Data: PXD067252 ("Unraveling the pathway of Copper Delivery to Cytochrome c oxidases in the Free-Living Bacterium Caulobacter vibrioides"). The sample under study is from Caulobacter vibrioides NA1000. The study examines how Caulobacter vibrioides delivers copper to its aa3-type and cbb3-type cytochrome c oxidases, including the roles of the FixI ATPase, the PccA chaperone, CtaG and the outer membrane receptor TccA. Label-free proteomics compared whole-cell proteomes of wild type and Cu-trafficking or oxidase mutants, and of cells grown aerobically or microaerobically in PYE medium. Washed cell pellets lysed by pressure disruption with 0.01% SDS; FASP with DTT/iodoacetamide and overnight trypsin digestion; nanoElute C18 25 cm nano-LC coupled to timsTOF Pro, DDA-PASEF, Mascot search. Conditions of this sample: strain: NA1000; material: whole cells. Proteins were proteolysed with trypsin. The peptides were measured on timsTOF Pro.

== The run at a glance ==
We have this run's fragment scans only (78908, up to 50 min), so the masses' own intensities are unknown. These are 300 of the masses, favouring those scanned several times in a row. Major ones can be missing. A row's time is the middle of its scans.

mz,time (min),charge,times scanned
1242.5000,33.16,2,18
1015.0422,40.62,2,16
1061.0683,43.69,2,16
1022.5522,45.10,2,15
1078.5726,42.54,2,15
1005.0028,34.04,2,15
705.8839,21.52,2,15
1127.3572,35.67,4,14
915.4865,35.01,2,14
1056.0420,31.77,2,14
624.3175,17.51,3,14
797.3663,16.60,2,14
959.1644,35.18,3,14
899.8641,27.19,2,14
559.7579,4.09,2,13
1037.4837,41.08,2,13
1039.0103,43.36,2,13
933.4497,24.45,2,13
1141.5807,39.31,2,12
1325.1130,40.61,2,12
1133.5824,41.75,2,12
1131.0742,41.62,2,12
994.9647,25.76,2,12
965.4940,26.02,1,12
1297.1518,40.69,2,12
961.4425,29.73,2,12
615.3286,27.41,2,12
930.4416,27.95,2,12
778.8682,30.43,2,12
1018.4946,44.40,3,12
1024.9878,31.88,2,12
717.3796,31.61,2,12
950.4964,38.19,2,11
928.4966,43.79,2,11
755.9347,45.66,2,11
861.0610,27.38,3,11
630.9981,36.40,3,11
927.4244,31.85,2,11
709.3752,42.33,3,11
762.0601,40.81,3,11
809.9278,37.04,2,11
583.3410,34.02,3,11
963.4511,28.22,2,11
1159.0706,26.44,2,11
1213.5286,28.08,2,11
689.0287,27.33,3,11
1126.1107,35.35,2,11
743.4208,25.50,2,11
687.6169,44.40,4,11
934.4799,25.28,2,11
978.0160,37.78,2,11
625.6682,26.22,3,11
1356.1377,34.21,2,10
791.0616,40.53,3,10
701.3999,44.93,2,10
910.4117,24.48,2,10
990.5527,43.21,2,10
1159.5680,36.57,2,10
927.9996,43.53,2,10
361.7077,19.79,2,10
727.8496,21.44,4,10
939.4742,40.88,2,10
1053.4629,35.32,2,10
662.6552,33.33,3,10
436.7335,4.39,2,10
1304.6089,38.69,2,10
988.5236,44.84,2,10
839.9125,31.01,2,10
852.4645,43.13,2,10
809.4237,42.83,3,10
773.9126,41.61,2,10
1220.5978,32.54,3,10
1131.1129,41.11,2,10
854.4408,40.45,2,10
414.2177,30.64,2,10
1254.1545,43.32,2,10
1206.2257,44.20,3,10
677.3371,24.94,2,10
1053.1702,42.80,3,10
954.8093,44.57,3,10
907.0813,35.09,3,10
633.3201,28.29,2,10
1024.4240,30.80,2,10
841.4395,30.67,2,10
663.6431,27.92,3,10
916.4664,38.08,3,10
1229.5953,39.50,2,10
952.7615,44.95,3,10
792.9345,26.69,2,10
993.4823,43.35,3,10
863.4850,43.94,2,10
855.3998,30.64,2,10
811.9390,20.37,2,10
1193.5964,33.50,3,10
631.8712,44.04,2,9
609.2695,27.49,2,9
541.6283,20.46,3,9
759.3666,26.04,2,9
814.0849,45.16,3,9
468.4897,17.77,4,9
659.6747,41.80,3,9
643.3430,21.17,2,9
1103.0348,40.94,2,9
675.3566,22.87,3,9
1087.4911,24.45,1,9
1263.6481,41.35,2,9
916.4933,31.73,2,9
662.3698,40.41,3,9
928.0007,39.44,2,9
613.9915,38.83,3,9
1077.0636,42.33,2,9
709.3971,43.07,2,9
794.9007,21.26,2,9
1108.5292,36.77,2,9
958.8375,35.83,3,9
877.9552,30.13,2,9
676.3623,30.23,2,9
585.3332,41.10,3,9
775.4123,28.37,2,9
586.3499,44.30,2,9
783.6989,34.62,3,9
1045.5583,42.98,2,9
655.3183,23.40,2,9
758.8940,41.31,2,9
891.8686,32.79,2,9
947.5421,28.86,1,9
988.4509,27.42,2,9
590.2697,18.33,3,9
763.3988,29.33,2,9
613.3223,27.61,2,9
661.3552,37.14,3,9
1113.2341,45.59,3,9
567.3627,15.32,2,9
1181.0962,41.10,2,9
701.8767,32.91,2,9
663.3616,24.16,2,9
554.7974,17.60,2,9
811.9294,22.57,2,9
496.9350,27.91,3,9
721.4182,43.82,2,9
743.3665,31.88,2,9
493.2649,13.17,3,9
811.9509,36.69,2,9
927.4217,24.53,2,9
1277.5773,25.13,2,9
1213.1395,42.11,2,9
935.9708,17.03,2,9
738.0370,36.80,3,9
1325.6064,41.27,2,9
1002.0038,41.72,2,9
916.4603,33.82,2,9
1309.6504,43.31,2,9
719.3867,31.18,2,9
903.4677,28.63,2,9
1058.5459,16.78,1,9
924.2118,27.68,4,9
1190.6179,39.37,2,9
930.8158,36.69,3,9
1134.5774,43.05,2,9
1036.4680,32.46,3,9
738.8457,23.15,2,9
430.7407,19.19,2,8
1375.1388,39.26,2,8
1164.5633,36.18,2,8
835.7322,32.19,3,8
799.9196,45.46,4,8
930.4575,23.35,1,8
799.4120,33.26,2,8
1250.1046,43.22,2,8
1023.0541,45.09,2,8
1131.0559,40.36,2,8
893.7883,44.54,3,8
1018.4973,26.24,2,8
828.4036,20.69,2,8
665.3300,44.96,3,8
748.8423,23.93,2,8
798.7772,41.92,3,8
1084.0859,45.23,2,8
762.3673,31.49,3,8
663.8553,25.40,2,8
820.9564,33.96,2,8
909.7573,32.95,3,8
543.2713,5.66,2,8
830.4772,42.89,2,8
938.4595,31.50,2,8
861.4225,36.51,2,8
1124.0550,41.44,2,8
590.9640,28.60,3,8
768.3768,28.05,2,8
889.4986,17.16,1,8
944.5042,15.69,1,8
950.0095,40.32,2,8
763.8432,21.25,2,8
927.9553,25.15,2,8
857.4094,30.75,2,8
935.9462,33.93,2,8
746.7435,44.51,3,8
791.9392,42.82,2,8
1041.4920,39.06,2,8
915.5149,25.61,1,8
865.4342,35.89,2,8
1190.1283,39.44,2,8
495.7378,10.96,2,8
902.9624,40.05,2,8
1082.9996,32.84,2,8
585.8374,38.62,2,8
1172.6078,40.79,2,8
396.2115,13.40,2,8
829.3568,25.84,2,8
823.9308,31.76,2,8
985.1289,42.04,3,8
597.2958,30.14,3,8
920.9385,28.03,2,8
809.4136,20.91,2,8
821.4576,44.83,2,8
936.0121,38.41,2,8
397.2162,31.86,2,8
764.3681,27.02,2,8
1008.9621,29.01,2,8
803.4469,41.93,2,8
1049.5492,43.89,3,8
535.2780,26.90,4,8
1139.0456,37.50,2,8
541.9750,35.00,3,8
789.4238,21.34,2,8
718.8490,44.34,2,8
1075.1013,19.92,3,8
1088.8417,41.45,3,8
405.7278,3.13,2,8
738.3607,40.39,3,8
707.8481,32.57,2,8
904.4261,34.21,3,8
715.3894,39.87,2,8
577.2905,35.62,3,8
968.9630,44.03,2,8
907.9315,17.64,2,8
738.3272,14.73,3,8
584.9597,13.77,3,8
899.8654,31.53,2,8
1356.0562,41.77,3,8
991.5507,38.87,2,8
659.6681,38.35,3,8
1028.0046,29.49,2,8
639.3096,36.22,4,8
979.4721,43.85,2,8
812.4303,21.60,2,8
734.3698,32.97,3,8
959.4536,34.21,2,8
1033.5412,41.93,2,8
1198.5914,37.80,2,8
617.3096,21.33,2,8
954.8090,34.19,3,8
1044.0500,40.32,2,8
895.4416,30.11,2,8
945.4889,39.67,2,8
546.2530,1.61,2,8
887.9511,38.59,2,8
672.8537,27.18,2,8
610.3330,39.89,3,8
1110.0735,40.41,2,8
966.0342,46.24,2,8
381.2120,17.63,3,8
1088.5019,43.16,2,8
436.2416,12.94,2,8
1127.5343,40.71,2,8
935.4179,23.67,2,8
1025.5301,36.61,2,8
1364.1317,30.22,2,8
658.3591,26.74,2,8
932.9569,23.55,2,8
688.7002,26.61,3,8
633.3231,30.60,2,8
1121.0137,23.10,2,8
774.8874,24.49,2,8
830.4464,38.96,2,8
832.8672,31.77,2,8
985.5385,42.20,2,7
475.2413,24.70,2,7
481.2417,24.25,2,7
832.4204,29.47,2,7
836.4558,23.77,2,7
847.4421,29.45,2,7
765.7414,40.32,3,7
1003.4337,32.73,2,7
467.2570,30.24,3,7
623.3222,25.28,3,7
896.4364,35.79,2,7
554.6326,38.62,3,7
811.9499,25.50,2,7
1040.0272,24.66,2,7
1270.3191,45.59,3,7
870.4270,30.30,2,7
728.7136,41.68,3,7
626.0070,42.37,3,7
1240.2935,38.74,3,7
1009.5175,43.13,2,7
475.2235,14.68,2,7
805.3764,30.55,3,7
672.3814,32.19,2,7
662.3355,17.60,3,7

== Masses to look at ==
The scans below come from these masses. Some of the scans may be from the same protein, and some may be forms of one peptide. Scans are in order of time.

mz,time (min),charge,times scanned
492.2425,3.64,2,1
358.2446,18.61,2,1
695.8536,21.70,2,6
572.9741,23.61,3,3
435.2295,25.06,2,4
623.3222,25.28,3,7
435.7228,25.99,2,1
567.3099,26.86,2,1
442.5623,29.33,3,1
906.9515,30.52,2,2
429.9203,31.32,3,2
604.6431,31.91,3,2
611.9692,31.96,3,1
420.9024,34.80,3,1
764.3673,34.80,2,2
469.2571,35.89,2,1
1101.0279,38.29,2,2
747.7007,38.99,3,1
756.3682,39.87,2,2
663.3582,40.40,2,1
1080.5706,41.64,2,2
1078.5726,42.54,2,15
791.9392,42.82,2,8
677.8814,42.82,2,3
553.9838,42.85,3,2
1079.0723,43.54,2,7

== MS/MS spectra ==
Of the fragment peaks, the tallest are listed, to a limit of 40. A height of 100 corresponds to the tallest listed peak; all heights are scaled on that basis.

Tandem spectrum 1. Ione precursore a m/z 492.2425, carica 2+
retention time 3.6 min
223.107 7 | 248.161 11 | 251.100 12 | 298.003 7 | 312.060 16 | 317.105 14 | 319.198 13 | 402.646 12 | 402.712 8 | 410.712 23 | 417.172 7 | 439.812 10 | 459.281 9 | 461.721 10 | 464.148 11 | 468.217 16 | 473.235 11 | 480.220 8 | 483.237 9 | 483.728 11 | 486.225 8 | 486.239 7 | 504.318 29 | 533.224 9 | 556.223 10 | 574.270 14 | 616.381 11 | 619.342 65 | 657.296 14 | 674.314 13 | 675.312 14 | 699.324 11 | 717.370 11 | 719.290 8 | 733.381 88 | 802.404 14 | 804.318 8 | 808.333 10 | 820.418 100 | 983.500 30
Fragment ions:
a2: 223.11
y2: 248.16
b2: 251.10
y3: 319.20
y8++: 410.71
precursor-H2O++: 483.24
precursor-NH3++: 483.73
y5: 504.32
y6: 619.34
y7: 733.38
y8-H2O: 802.40
y8: 820.42
Rank 1: YSNDGKATK - near certain

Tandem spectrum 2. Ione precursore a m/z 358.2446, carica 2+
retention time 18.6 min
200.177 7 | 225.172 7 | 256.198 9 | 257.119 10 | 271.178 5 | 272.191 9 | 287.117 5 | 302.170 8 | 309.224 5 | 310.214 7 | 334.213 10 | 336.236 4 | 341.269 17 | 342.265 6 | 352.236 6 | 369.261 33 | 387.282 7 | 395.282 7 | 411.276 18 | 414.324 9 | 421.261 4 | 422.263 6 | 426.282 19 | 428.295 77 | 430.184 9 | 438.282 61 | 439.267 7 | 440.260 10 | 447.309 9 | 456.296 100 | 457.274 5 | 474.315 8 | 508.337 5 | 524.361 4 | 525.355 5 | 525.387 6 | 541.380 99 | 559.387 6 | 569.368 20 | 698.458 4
Fragment ions: nothing assigned
Rank 1: none found

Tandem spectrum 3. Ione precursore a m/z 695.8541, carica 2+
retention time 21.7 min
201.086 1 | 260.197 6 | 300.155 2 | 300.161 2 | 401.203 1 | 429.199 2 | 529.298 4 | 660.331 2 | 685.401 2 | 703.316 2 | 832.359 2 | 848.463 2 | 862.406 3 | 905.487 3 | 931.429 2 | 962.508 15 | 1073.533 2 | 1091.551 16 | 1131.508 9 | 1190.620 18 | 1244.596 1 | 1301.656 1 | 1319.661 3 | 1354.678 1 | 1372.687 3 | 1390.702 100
Fragment ions:
b2: 201.09
y2: 260.20
b3: 300.16
a4: 401.20
b4: 429.20
y5: 529.30
y12++: 660.33
y6: 685.40
y7: 848.46
b8: 862.41
y8: 905.49
y9: 962.51
y10-H2O: 1073.53
y10: 1091.55
b11: 1131.51
y11: 1190.62
b12: 1244.60
y12-H2O: 1301.66
y12: 1319.66
precursor: 1390.70
Rank 1: AEVEGGYRPGDLK - near certain

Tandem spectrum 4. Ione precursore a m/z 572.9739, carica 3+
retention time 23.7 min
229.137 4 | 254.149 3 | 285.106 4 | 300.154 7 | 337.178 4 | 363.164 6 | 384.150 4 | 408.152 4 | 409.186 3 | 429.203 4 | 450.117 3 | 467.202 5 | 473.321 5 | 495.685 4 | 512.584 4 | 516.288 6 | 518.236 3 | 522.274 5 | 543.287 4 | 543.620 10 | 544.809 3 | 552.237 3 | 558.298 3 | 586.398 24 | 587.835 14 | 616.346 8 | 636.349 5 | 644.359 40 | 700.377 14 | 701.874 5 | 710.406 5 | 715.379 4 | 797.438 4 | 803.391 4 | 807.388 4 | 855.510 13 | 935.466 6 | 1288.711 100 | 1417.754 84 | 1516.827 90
Compared with scan 3, the neutral mass is about 326.21 Da heavier. The peaks in common include scan 3's b3 and b4. Moved by the same mass: scan 3's y2 to 586.40 (y5 here), y5 to 855.51 (y8 here), y9 to 1288.71 (y12 here), y10 to 1417.75 (y13 here), y11 to 1516.83 (y14 here).
Fragment ions:
b3: 300.15
b4: 429.20
y4: 473.32
y5: 586.40
y10++: 587.84
y11++: 616.35
y12-NH3++: 636.35
y13-H2O++: 700.38
y8: 855.51
y12: 1288.71
y13: 1417.75
y14: 1516.83
Rank 1: AEVEGGYRPGDLKAVR - near certain

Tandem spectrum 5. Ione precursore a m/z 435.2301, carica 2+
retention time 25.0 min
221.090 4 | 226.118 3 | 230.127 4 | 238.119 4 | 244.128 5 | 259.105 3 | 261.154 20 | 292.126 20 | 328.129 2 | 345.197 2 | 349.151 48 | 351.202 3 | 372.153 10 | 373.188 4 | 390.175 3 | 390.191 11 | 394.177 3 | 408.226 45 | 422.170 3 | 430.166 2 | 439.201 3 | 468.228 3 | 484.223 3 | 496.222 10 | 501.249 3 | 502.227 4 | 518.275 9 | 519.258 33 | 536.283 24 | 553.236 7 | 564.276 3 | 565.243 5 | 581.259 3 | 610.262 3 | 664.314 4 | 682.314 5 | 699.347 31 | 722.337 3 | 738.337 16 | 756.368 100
Fragment ions:
internal GY: 221.09
y2-NH3: 244.13
y2: 261.15
internal GYQ: 349.15
internal QFN: 390.18
y3: 408.23
internal YQF: 439.20
internal GYQF: 496.22
y4-H2O: 518.28
y4-NH3: 519.26
y4: 536.28
y5-NH3: 682.31
y5: 699.35
y6: 756.37
Rank 1: LGYQFNK - near certain

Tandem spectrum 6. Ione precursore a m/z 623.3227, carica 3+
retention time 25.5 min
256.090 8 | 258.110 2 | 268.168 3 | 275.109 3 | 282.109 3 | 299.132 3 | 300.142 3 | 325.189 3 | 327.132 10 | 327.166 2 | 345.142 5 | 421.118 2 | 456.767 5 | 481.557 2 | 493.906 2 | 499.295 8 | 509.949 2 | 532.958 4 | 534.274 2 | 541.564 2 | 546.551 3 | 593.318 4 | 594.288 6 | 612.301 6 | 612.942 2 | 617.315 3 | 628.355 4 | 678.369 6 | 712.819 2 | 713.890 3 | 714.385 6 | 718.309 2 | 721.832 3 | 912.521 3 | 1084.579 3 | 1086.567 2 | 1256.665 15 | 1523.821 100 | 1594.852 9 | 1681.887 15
Fragment ions:
b3-H2O: 256.09
internal PAV: 268.17
internal PLN: 325.19
b4-H2O: 327.13
internal SAPA: 327.17
b4: 345.14
y8++: 456.77
y4: 499.30
y10-NH3++: 534.27
y11++: 593.32
b7-H2O: 594.29
b7: 612.30
precursor-H2O+++: 617.32
y13++: 678.37
y14++: 713.89
y14++ iso1: 714.39
y8: 912.52
y10: 1084.58
y12: 1256.67
y15: 1523.82
y16: 1594.85
y17: 1681.89
Rank 1: GESAPAVATGDGVKEPLNR - near certain

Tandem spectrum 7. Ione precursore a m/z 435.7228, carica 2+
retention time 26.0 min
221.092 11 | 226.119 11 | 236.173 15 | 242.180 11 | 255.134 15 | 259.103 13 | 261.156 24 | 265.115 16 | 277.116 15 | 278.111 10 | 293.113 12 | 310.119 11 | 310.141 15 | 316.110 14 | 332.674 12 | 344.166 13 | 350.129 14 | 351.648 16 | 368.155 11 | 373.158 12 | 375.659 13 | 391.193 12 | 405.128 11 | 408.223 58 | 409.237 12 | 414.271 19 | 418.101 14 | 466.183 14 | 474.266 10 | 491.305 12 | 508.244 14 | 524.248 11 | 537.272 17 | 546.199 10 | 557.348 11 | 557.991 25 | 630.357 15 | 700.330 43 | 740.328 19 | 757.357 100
Against scan 5, this peptide measures about 0.99 Da heavier. The peaks in common include that scan's y2 and y3. Moved by the same mass: that scan's y4 to 537.27, y5 to 700.33, y6 to 757.36.
Fragment ions:
y2: 261.16
y3-NH3: 391.19
y3: 408.22
y4: 537.27
y5: 700.33
y6-NH3: 740.33
y6: 757.36
Rank 1: LGYQ[+0.9840]FNK - near certain

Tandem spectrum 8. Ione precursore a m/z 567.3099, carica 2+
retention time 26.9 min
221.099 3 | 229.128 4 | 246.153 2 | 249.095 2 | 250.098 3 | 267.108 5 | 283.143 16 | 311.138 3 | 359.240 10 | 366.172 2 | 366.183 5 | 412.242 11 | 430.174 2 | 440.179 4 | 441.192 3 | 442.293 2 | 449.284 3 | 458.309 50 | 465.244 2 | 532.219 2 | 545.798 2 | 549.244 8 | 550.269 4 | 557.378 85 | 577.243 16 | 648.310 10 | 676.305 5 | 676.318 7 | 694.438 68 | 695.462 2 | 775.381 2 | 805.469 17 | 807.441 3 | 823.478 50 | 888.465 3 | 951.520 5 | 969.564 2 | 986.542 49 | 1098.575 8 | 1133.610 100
Fragment ions:
y2-NH3: 229.13
y2: 246.15
internal EH: 267.11
a2: 283.14
b2: 311.14
y3: 359.24
y7++: 412.24
internal YEH: 430.17
b3: 440.18
internal HVVI: 449.28
y4: 458.31
internal EHVV: 465.24
a4: 549.24
y5: 557.38
b4: 577.24
a5: 648.31
b5: 676.31
y6: 694.44
b6: 775.38
y7-H2O: 805.47
y7: 823.48
b7: 888.47
y8: 986.54
precursor: 1133.61
Rank 1: FYEHVVIAR - near certain

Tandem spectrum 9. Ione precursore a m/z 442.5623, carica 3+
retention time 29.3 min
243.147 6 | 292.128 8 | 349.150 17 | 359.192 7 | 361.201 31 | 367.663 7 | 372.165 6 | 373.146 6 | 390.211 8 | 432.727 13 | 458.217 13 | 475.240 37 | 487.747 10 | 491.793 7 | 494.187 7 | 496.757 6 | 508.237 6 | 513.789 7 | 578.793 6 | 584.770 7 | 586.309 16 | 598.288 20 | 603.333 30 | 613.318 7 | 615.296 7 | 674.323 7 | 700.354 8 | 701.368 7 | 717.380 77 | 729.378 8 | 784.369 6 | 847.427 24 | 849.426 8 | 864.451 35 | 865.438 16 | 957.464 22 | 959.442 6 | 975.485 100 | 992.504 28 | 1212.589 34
Against scan 5, this peptide measures about 456.22 Da heavier. Moved by the same mass: scan 5's y2 to 717.38 (y5 here), y3 to 864.45 (y6 here), y4 to 992.50 (y7 here), y6 to 1212.59 (y9 here).
Fragment ions:
internal NK: 243.15
internal YQ: 292.13
internal GYQ: 349.15
y5++: 359.19
y2: 361.20
internal FNK: 390.21
y6++: 432.73
y3-NH3: 458.22
y3: 475.24
y7++: 496.76
y4-NH3: 586.31
y9-NH3++: 598.29
y4: 603.33
y5-NH3: 700.35
y5: 717.38
y6-NH3: 847.43
y6: 864.45
y7-NH3: 975.49
y7: 992.50
y9: 1212.59
Rank 1: LGYQFNKNWR - near certain

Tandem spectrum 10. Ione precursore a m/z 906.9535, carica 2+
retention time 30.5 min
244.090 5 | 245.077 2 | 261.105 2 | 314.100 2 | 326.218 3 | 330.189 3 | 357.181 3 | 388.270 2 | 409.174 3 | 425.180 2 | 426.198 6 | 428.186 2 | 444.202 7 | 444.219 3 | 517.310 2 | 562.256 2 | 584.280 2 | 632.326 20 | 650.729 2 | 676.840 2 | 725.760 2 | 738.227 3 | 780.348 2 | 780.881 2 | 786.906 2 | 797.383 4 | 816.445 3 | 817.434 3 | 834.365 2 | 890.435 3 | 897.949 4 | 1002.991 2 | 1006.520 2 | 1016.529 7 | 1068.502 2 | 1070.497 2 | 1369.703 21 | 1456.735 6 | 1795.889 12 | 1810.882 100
Fragment ions:
b2: 244.09
b3: 357.18
b4-H2O: 426.20
y5: 632.33
y12-NH3++: 676.84
b7-NH3: 780.35
b7: 797.38
y7: 816.45
precursor-H2O++: 897.95
y9: 1016.53
b10: 1068.50
y12: 1369.70
y13: 1456.74
Rank 1: QDISPQQAEALN[+0.9840]EQLK - likely / QDISPQQAEALNEQ[+0.9840]LK - long shot

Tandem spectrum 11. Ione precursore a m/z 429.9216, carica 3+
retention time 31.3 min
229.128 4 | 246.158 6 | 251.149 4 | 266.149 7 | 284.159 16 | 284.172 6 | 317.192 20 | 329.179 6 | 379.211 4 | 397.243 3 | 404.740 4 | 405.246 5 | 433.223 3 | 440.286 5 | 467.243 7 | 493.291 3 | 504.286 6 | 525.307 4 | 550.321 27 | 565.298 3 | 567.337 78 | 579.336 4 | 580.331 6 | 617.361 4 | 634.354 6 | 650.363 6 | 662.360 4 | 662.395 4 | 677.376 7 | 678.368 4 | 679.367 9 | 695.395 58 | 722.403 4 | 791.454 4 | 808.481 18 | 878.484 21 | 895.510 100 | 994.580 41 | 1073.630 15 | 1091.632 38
Fragment ions:
y2-NH3: 229.13
y2: 246.16
internal HL: 251.15
internal PVS-H2O: 266.15
internal PVS: 284.16
y5++: 284.17
y3: 317.19
internal LQH: 379.21
internal PVSL: 397.24
y7++: 404.74
internal PVSLQ: 525.31
y5: 567.34
internal PVSLQH: 662.36
y6-NH3: 678.37
y6: 695.40
y7-NH3: 791.45
y7: 808.48
y8-NH3: 878.48
y8: 895.51
y9: 994.58
y10-H2O: 1073.63
y10: 1091.63
Rank 1: PVPVSLQHLAAR - very likely

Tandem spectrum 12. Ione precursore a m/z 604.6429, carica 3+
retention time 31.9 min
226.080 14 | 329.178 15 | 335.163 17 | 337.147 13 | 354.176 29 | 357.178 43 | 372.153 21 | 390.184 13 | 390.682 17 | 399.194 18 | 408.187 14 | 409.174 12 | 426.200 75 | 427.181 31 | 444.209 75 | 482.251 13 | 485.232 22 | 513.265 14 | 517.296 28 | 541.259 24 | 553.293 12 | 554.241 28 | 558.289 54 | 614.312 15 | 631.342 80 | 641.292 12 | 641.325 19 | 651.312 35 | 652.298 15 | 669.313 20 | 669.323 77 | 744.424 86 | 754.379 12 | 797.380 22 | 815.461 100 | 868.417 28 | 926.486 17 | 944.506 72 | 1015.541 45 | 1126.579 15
Fragment ions:
b2-H2O: 226.08
a3: 329.18
internal PQQ: 354.18
b3: 357.18
internal NEQ: 372.15
b4-H2O: 426.20
b4-NH3: 427.18
b4: 444.21
internal LNEQ: 485.23
a5: 513.27
y4: 517.30
b5: 541.26
y5-NH3: 614.31
y5: 631.34
a6: 641.33
b6-H2O: 651.31
b6-NH3: 652.30
b6: 669.32
y6: 744.42
b7: 797.38
y7: 815.46
b8: 868.42
y8-H2O: 926.49
y8: 944.51
y9: 1015.54
y10-NH3: 1126.58
Rank 1: QDISPQQAEALNEQLK - near certain

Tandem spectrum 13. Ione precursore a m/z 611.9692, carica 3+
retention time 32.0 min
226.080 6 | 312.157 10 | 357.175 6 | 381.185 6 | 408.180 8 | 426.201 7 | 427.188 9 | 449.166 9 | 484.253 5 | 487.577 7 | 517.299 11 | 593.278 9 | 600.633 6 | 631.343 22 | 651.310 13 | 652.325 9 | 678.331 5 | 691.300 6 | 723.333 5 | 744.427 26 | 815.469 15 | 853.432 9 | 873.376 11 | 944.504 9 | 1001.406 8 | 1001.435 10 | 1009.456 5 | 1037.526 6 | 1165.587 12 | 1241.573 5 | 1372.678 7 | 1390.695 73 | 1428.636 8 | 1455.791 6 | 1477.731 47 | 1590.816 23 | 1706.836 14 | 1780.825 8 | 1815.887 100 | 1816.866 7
Relative to scan 12, the neutral mass is about 21.98 Da heavier. The peaks in common include scan 12's b3, y4, y5, y6 and y7. Moved by the same mass: scan 12's y9 to 1037.53.
Fragment ions:
b2-H2O: 226.08
b3: 357.18
b4-H2O: 426.20
b4-NH3: 427.19
y4: 517.30
y5: 631.34
b6-H2O: 651.31
y6: 744.43
y7: 815.47
y15++: 853.43
b9-H2O: 1001.44
y9: 1037.53
y10: 1165.59
y12-H2O: 1372.68
y12: 1390.70
b13-H2O: 1428.64
y13: 1477.73
y14: 1590.82
Rank 1: QDISPQQAEALNEQLK with a sodium ion in place of a proton (+21.982 Da) (unlocalised) - very likely

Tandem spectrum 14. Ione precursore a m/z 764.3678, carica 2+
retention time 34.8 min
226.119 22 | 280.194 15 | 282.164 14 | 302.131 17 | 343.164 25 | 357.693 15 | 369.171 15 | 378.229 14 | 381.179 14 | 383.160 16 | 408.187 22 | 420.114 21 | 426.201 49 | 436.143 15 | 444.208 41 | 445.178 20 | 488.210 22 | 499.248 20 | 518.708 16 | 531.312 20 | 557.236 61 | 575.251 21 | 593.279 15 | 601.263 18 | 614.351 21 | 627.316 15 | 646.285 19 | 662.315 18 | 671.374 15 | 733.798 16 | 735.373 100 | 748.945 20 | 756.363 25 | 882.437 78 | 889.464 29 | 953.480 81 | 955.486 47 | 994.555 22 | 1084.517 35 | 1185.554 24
Fragment ions:
b4: 343.16
b5-H2O: 426.20
b5: 444.21
y5: 531.31
b6-H2O: 557.24
b6: 575.25
y11++: 593.28
y6-CH4SO: 614.35
b7: 646.29
y7-CH4SO: 671.37
y7: 735.37
y8: 882.44
y9: 953.48
y10: 1084.52
y11: 1185.55
Rank 1: EAAATMAFGM[+15.9949]EALAK - very likely

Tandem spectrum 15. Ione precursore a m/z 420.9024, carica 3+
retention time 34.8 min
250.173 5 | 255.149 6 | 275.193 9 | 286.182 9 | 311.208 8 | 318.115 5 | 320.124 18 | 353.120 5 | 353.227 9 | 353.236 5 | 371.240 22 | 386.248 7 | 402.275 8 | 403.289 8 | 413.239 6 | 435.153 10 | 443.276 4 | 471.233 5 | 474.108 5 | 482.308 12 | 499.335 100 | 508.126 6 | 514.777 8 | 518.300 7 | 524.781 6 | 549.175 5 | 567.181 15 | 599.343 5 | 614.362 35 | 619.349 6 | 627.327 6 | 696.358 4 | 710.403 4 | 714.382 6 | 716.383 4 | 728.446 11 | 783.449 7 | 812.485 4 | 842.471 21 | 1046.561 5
Fragment ions:
y4++: 250.17
internal GFD: 320.12
internal PVR: 353.23
y4-NH3: 482.31
y4: 499.34
y9-H2O++: 514.78
y5: 614.36
y7: 842.47
y9: 1046.56
Rank 1: TIGFDIDPVRK - near certain

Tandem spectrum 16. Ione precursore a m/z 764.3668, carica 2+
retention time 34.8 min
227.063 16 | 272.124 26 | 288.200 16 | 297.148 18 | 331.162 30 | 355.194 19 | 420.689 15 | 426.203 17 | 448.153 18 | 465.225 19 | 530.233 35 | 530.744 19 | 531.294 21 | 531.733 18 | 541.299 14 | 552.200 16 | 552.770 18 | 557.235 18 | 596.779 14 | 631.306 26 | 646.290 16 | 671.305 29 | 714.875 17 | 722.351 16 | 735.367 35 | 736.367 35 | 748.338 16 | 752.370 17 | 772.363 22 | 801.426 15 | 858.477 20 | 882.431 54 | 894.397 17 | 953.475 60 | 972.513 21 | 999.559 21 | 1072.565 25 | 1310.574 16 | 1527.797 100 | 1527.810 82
Same precursor as scan 14 and at about the same time. Shared peaks include that scan's b7, y7, y8 and y9.
Fragment ions:
b3: 272.12
b5-H2O: 426.20
b6-H2O: 557.24
b7: 646.29
y7: 735.37
y8: 882.43
y9: 953.48
b13: 1310.57
Rank 1: EAAATMAFGM[+15.9949]EALAK - very likely

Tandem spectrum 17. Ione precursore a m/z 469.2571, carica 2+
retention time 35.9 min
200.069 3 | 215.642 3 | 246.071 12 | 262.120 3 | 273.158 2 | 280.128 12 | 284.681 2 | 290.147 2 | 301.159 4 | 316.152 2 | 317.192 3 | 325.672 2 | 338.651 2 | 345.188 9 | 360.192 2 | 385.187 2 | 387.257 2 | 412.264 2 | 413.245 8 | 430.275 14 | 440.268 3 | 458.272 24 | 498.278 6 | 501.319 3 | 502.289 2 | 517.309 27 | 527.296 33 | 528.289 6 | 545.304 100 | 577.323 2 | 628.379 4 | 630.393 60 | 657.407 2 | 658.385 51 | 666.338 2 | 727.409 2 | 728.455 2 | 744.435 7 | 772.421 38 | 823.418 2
Fragment ions:
y2-H2O: 262.12
b5++: 273.16
y2: 280.13
a3: 317.19
b3: 345.19
a4: 430.28
b4-H2O: 440.27
b4: 458.27
a5: 517.31
b5-H2O: 527.30
b5: 545.30
a6: 630.39
b6: 658.39
a7: 744.44
b7: 772.42
Rank 1: RSTISINF - near certain

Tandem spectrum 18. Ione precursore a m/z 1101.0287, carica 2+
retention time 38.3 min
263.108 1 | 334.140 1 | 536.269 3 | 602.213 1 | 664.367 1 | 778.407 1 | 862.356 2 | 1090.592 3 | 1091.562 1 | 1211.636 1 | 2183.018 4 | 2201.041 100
Fragment ions:
b3: 334.14
y4: 536.27
b6-H2O: 602.21
y5: 664.37
y6: 778.41
b8: 862.36
precursor: 2201.04
Rank 1: FDADGNEISDFVLNKPEYK - very likely

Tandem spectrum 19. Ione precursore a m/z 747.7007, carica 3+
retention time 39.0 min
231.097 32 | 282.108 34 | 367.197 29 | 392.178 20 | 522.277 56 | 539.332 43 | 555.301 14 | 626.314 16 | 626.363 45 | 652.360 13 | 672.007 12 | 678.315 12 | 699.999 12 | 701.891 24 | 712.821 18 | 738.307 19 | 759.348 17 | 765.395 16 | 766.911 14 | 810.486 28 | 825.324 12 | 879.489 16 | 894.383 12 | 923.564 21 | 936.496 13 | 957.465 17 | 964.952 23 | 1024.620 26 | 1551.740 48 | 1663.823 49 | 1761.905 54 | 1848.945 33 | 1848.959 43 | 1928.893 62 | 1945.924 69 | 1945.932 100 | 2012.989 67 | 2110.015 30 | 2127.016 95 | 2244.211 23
Fragment ions: nothing assigned
Rank 1: not identified

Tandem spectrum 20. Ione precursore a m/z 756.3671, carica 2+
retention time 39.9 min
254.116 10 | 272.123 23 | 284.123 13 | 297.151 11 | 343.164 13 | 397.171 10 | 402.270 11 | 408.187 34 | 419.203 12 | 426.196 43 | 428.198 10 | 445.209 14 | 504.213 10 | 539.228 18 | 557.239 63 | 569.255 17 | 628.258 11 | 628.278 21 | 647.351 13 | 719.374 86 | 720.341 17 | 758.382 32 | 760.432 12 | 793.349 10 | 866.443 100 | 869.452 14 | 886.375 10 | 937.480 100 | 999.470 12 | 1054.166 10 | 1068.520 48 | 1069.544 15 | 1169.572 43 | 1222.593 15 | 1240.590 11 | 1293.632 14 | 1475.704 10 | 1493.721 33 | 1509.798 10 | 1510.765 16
Compared with scan 16, the neutral mass is about 16.00 Da lighter. Recurring here: scan 16's b3. Shifted by that mass: scan 16's y7 to 719.37, y8 to 866.44, y9 to 937.48.
Fragment ions:
b3-H2O: 254.12
b3: 272.12
b4: 343.16
y4: 402.27
b5-H2O: 426.20
internal MEAL: 445.21
b6-H2O: 557.24
b7-H2O: 628.28
y7: 719.37
b8: 793.35
y8: 866.44
y9: 937.48
y10: 1068.52
y11: 1169.57
y12-H2O: 1222.59
y12: 1240.59
y13-H2O: 1293.63
Rank 1: EAAATMAFGMEALAK - near certain

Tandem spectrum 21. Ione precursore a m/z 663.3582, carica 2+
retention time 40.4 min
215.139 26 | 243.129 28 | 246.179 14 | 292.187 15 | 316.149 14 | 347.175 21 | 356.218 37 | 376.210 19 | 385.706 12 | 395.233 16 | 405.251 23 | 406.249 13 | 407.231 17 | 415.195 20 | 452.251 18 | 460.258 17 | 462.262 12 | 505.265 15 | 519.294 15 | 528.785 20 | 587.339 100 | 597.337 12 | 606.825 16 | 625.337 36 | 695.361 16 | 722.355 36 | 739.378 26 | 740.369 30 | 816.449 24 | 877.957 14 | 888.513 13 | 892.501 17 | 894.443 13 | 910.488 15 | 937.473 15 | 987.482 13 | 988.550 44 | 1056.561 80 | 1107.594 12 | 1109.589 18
Fragment ions:
internal PPPI: 405.25
b4: 415.20
internal PPPIN: 519.29
y6: 587.34
a6: 597.34
b6: 625.34
b7-NH3: 722.36
b7: 739.38
b9: 937.47
b11: 1107.59
Rank 1: YGPPPINPTAVTV - very likely

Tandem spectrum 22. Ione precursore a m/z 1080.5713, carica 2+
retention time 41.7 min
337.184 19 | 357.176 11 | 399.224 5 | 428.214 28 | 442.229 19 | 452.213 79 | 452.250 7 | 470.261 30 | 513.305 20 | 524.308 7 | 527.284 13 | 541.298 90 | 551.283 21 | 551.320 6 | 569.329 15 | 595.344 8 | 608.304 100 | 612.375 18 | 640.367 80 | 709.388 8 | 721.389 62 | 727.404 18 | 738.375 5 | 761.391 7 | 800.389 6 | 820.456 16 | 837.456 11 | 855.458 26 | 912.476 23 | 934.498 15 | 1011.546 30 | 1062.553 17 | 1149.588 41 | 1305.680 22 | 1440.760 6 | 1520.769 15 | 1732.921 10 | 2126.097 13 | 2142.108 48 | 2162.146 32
Fragment ions:
y2: 337.18
b4: 357.18
internal DALV: 399.22
b5: 428.21
y3: 452.21
a6: 513.31
b6: 541.30
y4: 551.28
y5: 608.30
a7: 612.38
b7: 640.37
b8-H2O: 709.39
y6: 721.39
b8: 727.40
y7: 820.46
b9: 855.46
b10: 912.48
y8: 934.50
b11: 1011.55
y9: 1062.55
y10: 1149.59
y12: 1305.68
y14: 1520.77
y16: 1732.92
Rank 1: AVADALVSQGVSQNVLGVDW[+3.9949]K - very likely

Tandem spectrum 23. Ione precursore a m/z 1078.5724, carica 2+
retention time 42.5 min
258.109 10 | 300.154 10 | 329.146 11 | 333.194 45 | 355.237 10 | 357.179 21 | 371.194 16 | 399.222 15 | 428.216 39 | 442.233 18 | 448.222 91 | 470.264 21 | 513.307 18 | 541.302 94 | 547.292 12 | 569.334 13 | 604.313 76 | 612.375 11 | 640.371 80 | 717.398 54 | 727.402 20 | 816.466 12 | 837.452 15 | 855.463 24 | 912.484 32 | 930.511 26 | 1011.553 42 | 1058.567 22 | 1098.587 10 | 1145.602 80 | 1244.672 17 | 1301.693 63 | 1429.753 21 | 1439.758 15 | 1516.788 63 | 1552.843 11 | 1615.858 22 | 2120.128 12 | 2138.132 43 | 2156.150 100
Relative to scan 22, this peptide measures about 4.00 Da lighter. The peaks in common include scan 22's b4, b5, b6, b7, b8, b9, b10 and b11. Moved by the same mass: that scan's y2 to 333.19, y3 to 448.22, y4 to 547.29, y5 to 604.31, y6 to 717.40.
Fragment ions:
internal ADA: 258.11
y2: 333.19
b4: 357.18
internal ADAL: 371.19
b5: 428.22
y3: 448.22
a6: 513.31
b6: 541.30
y4: 547.29
y5: 604.31
a7: 612.38
b7: 640.37
y6: 717.40
b8: 727.40
y7: 816.47
b9-H2O: 837.45
b9: 855.46
b10: 912.48
y8: 930.51
b11: 1011.55
y9: 1058.57
b12: 1098.59
y10: 1145.60
y11: 1244.67
y12: 1301.69
y13: 1429.75
b15: 1439.76
y14: 1516.79
b16: 1552.84
y15: 1615.86
precursor: 2156.15
Rank 1: AVADALVSQGVSQNVLGVDWK - near certain

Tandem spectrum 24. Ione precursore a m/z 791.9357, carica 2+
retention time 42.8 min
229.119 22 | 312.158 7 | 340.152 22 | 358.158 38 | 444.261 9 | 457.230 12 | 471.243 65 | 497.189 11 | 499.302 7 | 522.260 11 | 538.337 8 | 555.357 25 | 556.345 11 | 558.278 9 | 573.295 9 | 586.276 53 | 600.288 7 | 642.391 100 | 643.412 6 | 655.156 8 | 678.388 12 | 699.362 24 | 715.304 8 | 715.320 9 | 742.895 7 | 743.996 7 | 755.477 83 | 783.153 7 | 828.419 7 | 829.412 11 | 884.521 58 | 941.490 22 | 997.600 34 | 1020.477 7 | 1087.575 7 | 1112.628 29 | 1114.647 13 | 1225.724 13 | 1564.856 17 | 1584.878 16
Fragment ions:
b2: 229.12
b3-H2O: 340.15
b3: 358.16
b4: 471.24
y9++: 499.30
y5-NH3: 538.34
y5: 555.36
a5: 558.28
b5: 586.28
y6: 642.39
b6: 699.36
y7: 755.48
y8: 884.52
b8: 941.49
y9: 997.60
y10: 1112.63
y11: 1225.72
Rank 1: VEELDLELSPVLAR - near certain

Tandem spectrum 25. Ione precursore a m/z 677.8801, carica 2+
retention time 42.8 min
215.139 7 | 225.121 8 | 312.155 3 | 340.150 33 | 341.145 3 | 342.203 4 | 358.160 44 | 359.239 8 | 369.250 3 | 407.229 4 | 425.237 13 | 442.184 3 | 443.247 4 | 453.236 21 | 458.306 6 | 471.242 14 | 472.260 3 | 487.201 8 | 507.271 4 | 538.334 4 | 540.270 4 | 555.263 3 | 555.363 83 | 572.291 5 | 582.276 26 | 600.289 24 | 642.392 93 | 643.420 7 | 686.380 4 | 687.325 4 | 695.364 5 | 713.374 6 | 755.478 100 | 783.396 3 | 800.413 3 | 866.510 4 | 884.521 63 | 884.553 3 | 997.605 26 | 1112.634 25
Against scan 24, this peptide measures about 228.11 Da lighter. Shared peaks include scan 24's y5, y6, y7, y8, y9 and y10. Shifted by that mass: that scan's b5 to 358.16 (b3 here), b6 to 471.24 (b4 here), b8 to 713.37 (b6 here).
Fragment ions:
a2: 215.14
b2-H2O: 225.12
b3-H2O: 340.15
internal LDL: 342.20
b3: 358.16
y3: 359.24
a4: 443.25
b4-H2O: 453.24
y4: 458.31
b4: 471.24
y5-NH3: 538.33
y5: 555.36
a5: 572.29
b5-H2O: 582.28
b5: 600.29
y6: 642.39
b6-H2O: 695.36
b6: 713.37
y7: 755.48
b7: 800.41
y8-H2O: 866.51
y8: 884.52
y9: 997.61
y10: 1112.63
Rank 1: ELDLELSPVLAR - near certain

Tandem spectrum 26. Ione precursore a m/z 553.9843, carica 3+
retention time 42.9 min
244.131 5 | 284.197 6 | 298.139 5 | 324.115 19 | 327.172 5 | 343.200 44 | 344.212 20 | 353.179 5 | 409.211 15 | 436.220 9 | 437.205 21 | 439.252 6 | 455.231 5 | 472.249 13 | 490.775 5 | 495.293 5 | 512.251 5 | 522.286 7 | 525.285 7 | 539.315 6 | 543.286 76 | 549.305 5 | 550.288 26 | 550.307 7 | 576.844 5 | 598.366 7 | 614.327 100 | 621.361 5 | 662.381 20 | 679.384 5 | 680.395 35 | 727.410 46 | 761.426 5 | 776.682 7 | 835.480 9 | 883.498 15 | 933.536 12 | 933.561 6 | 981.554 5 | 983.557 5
Fragment ions:
internal VIA: 284.20
internal AEP: 298.14
b3-NH3: 324.12
b4-H2O: 436.22
b4-NH3: 437.21
internal PDLL: 439.25
y4: 472.25
y10++: 490.78
y5: 543.29
b5-H2O: 549.31
b5-NH3: 550.29
y6: 614.33
b6-H2O: 662.38
b6: 680.40
y7: 727.41
y9: 883.50
b9: 933.54
Rank 1: QPDLLIPGVIAAEPAR - very likely

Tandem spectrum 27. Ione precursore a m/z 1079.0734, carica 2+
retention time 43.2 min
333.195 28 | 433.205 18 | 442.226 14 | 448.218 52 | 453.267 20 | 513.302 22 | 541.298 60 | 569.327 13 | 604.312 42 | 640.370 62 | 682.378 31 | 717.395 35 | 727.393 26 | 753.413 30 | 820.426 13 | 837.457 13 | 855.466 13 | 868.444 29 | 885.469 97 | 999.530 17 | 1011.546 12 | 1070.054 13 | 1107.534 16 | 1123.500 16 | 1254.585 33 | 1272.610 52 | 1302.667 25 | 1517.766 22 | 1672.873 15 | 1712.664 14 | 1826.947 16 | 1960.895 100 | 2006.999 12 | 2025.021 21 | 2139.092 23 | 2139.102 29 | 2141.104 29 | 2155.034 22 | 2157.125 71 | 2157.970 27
Relative to scan 23, the neutral mass is about 1.00 Da heavier. Recurring here: scan 23's b7, b8, b9, b11, y2, y3, y5 and y6. Shifted by that mass: that scan's y12 to 1302.67, y14 to 1517.77.
Fragment ions:
y2: 333.20
y3: 448.22
a6: 513.30
b6: 541.30
y5: 604.31
b7: 640.37
y6: 717.40
b8: 727.39
b9-H2O: 837.46
b9: 855.47
b11: 1011.55
precursor-H2O++: 1070.05
y12: 1302.67
y14: 1517.77
precursor: 2157.13
Rank 1: AVADALVSQGVSQN[+0.9840]VLGVDWK - toss-up / AVADALVSQGVSQ[+0.9840]NVLGVDWK - long shot

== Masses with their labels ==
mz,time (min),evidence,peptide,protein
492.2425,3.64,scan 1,YSNDGKATK,Outer membrane protein (A0A0H3CCM9)
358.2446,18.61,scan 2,unassigned,-
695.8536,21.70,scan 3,AEVEGGYRPGDLK,Outer membrane protein (A0A0H3CCM9)
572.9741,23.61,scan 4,AEVEGGYRPGDLKAVR,Outer membrane protein (A0A0H3CCM9)
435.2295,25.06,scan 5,LGYQFNK,Outer membrane protein (A0A0H3CCM9)
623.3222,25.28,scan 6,GESAPAVATGDGVKEPLNR,Outer membrane protein (A0A0H3CCM9)
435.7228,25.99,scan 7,LGYQ[+0.9840]FNK,Outer membrane protein (A0A0H3CCM9)
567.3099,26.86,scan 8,FYEHVVIAR,rpsF
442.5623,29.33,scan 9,LGYQFNKNWR,Outer membrane protein (A0A0H3CCM9)
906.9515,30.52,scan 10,QDISPQQAEALN[+0.9840]EQLK (site uncertain),rpsF
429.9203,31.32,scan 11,PVPVSLQHLAAR,mipZ
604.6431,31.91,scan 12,QDISPQQAEALNEQLK,rpsF
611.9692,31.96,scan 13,QDISPQQAEALNEQLK with a sodium ion in place of a proton (+21.982 Da); the site is not settled,rpsF
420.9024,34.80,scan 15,TIGFDIDPVRK,leuD
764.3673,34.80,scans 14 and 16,EAAATMAFGM[+15.9949]EALAK,Nicotinate-nucleotide--dimethylbenzimidazole phosphoribosyltransferase (A0A0H3C745)
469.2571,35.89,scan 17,RSTISINF,Outer membrane protein (A0A0H3CCM9)
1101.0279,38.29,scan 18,FDADGNEISDFVLNKPEYK,leuD
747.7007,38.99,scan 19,unassigned,-
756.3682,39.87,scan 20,EAAATMAFGMEALAK,Nicotinate-nucleotide--dimethylbenzimidazole phosphoribosyltransferase (A0A0H3C745)
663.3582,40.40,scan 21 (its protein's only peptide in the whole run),YGPPPINPTAVTV,Conserved membrane protein (A0A0H3CBQ5) (rests on one peptide)
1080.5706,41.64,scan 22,AVADALVSQGVSQNVLGVDW[+3.9949]K,Outer membrane protein (A0A0H3CCM9)
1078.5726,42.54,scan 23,AVADALVSQGVSQNVLGVDWK,Outer membrane protein (A0A0H3CCM9)
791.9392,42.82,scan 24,VEELDLELSPVLAR,rpsF
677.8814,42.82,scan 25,ELDLELSPVLAR,rpsF
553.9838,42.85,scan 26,QPDLLIPGVIAAEPAR,Nicotinate-nucleotide--dimethylbenzimidazole phosphoribosyltransferase (A0A0H3C745)
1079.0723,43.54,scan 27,AVADALVSQGVSQN[+0.9840]VLGVDWK (site uncertain),Outer membrane protein (A0A0H3CCM9)

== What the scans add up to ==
- Scans 1, 3, 4, 5, 6, 7, 9, 17, 22, 23 and 27: 8 peptides of Outer membrane protein (CCNA_03609, A0A0H3CCM9). These scans cover residues 71-96, 320-328 and 354-401 of its 401 residues.
- Scans 8, 10, 12, 13, 24 and 25: 4 peptides of Small ribosomal subunit protein bS6 (rpsF, B8GVN6). These scans cover residues 3-27 and 93-106 of its 126 residues.
- Scans 14, 16, 20 and 26: 2 peptides of Nicotinate-nucleotide--dimethylbenzimidazole phosphoribosyltransferase (CCNA_01367, A0A0H3C745). These scans cover residues 122-152 of its 296 residues.
- Scans 15 and 18: 2 peptides of 3-isopropylmalate dehydratase small subunit (leuD, B8GY65). These scans cover residues 48-66 and 156-166 of its 202 residues.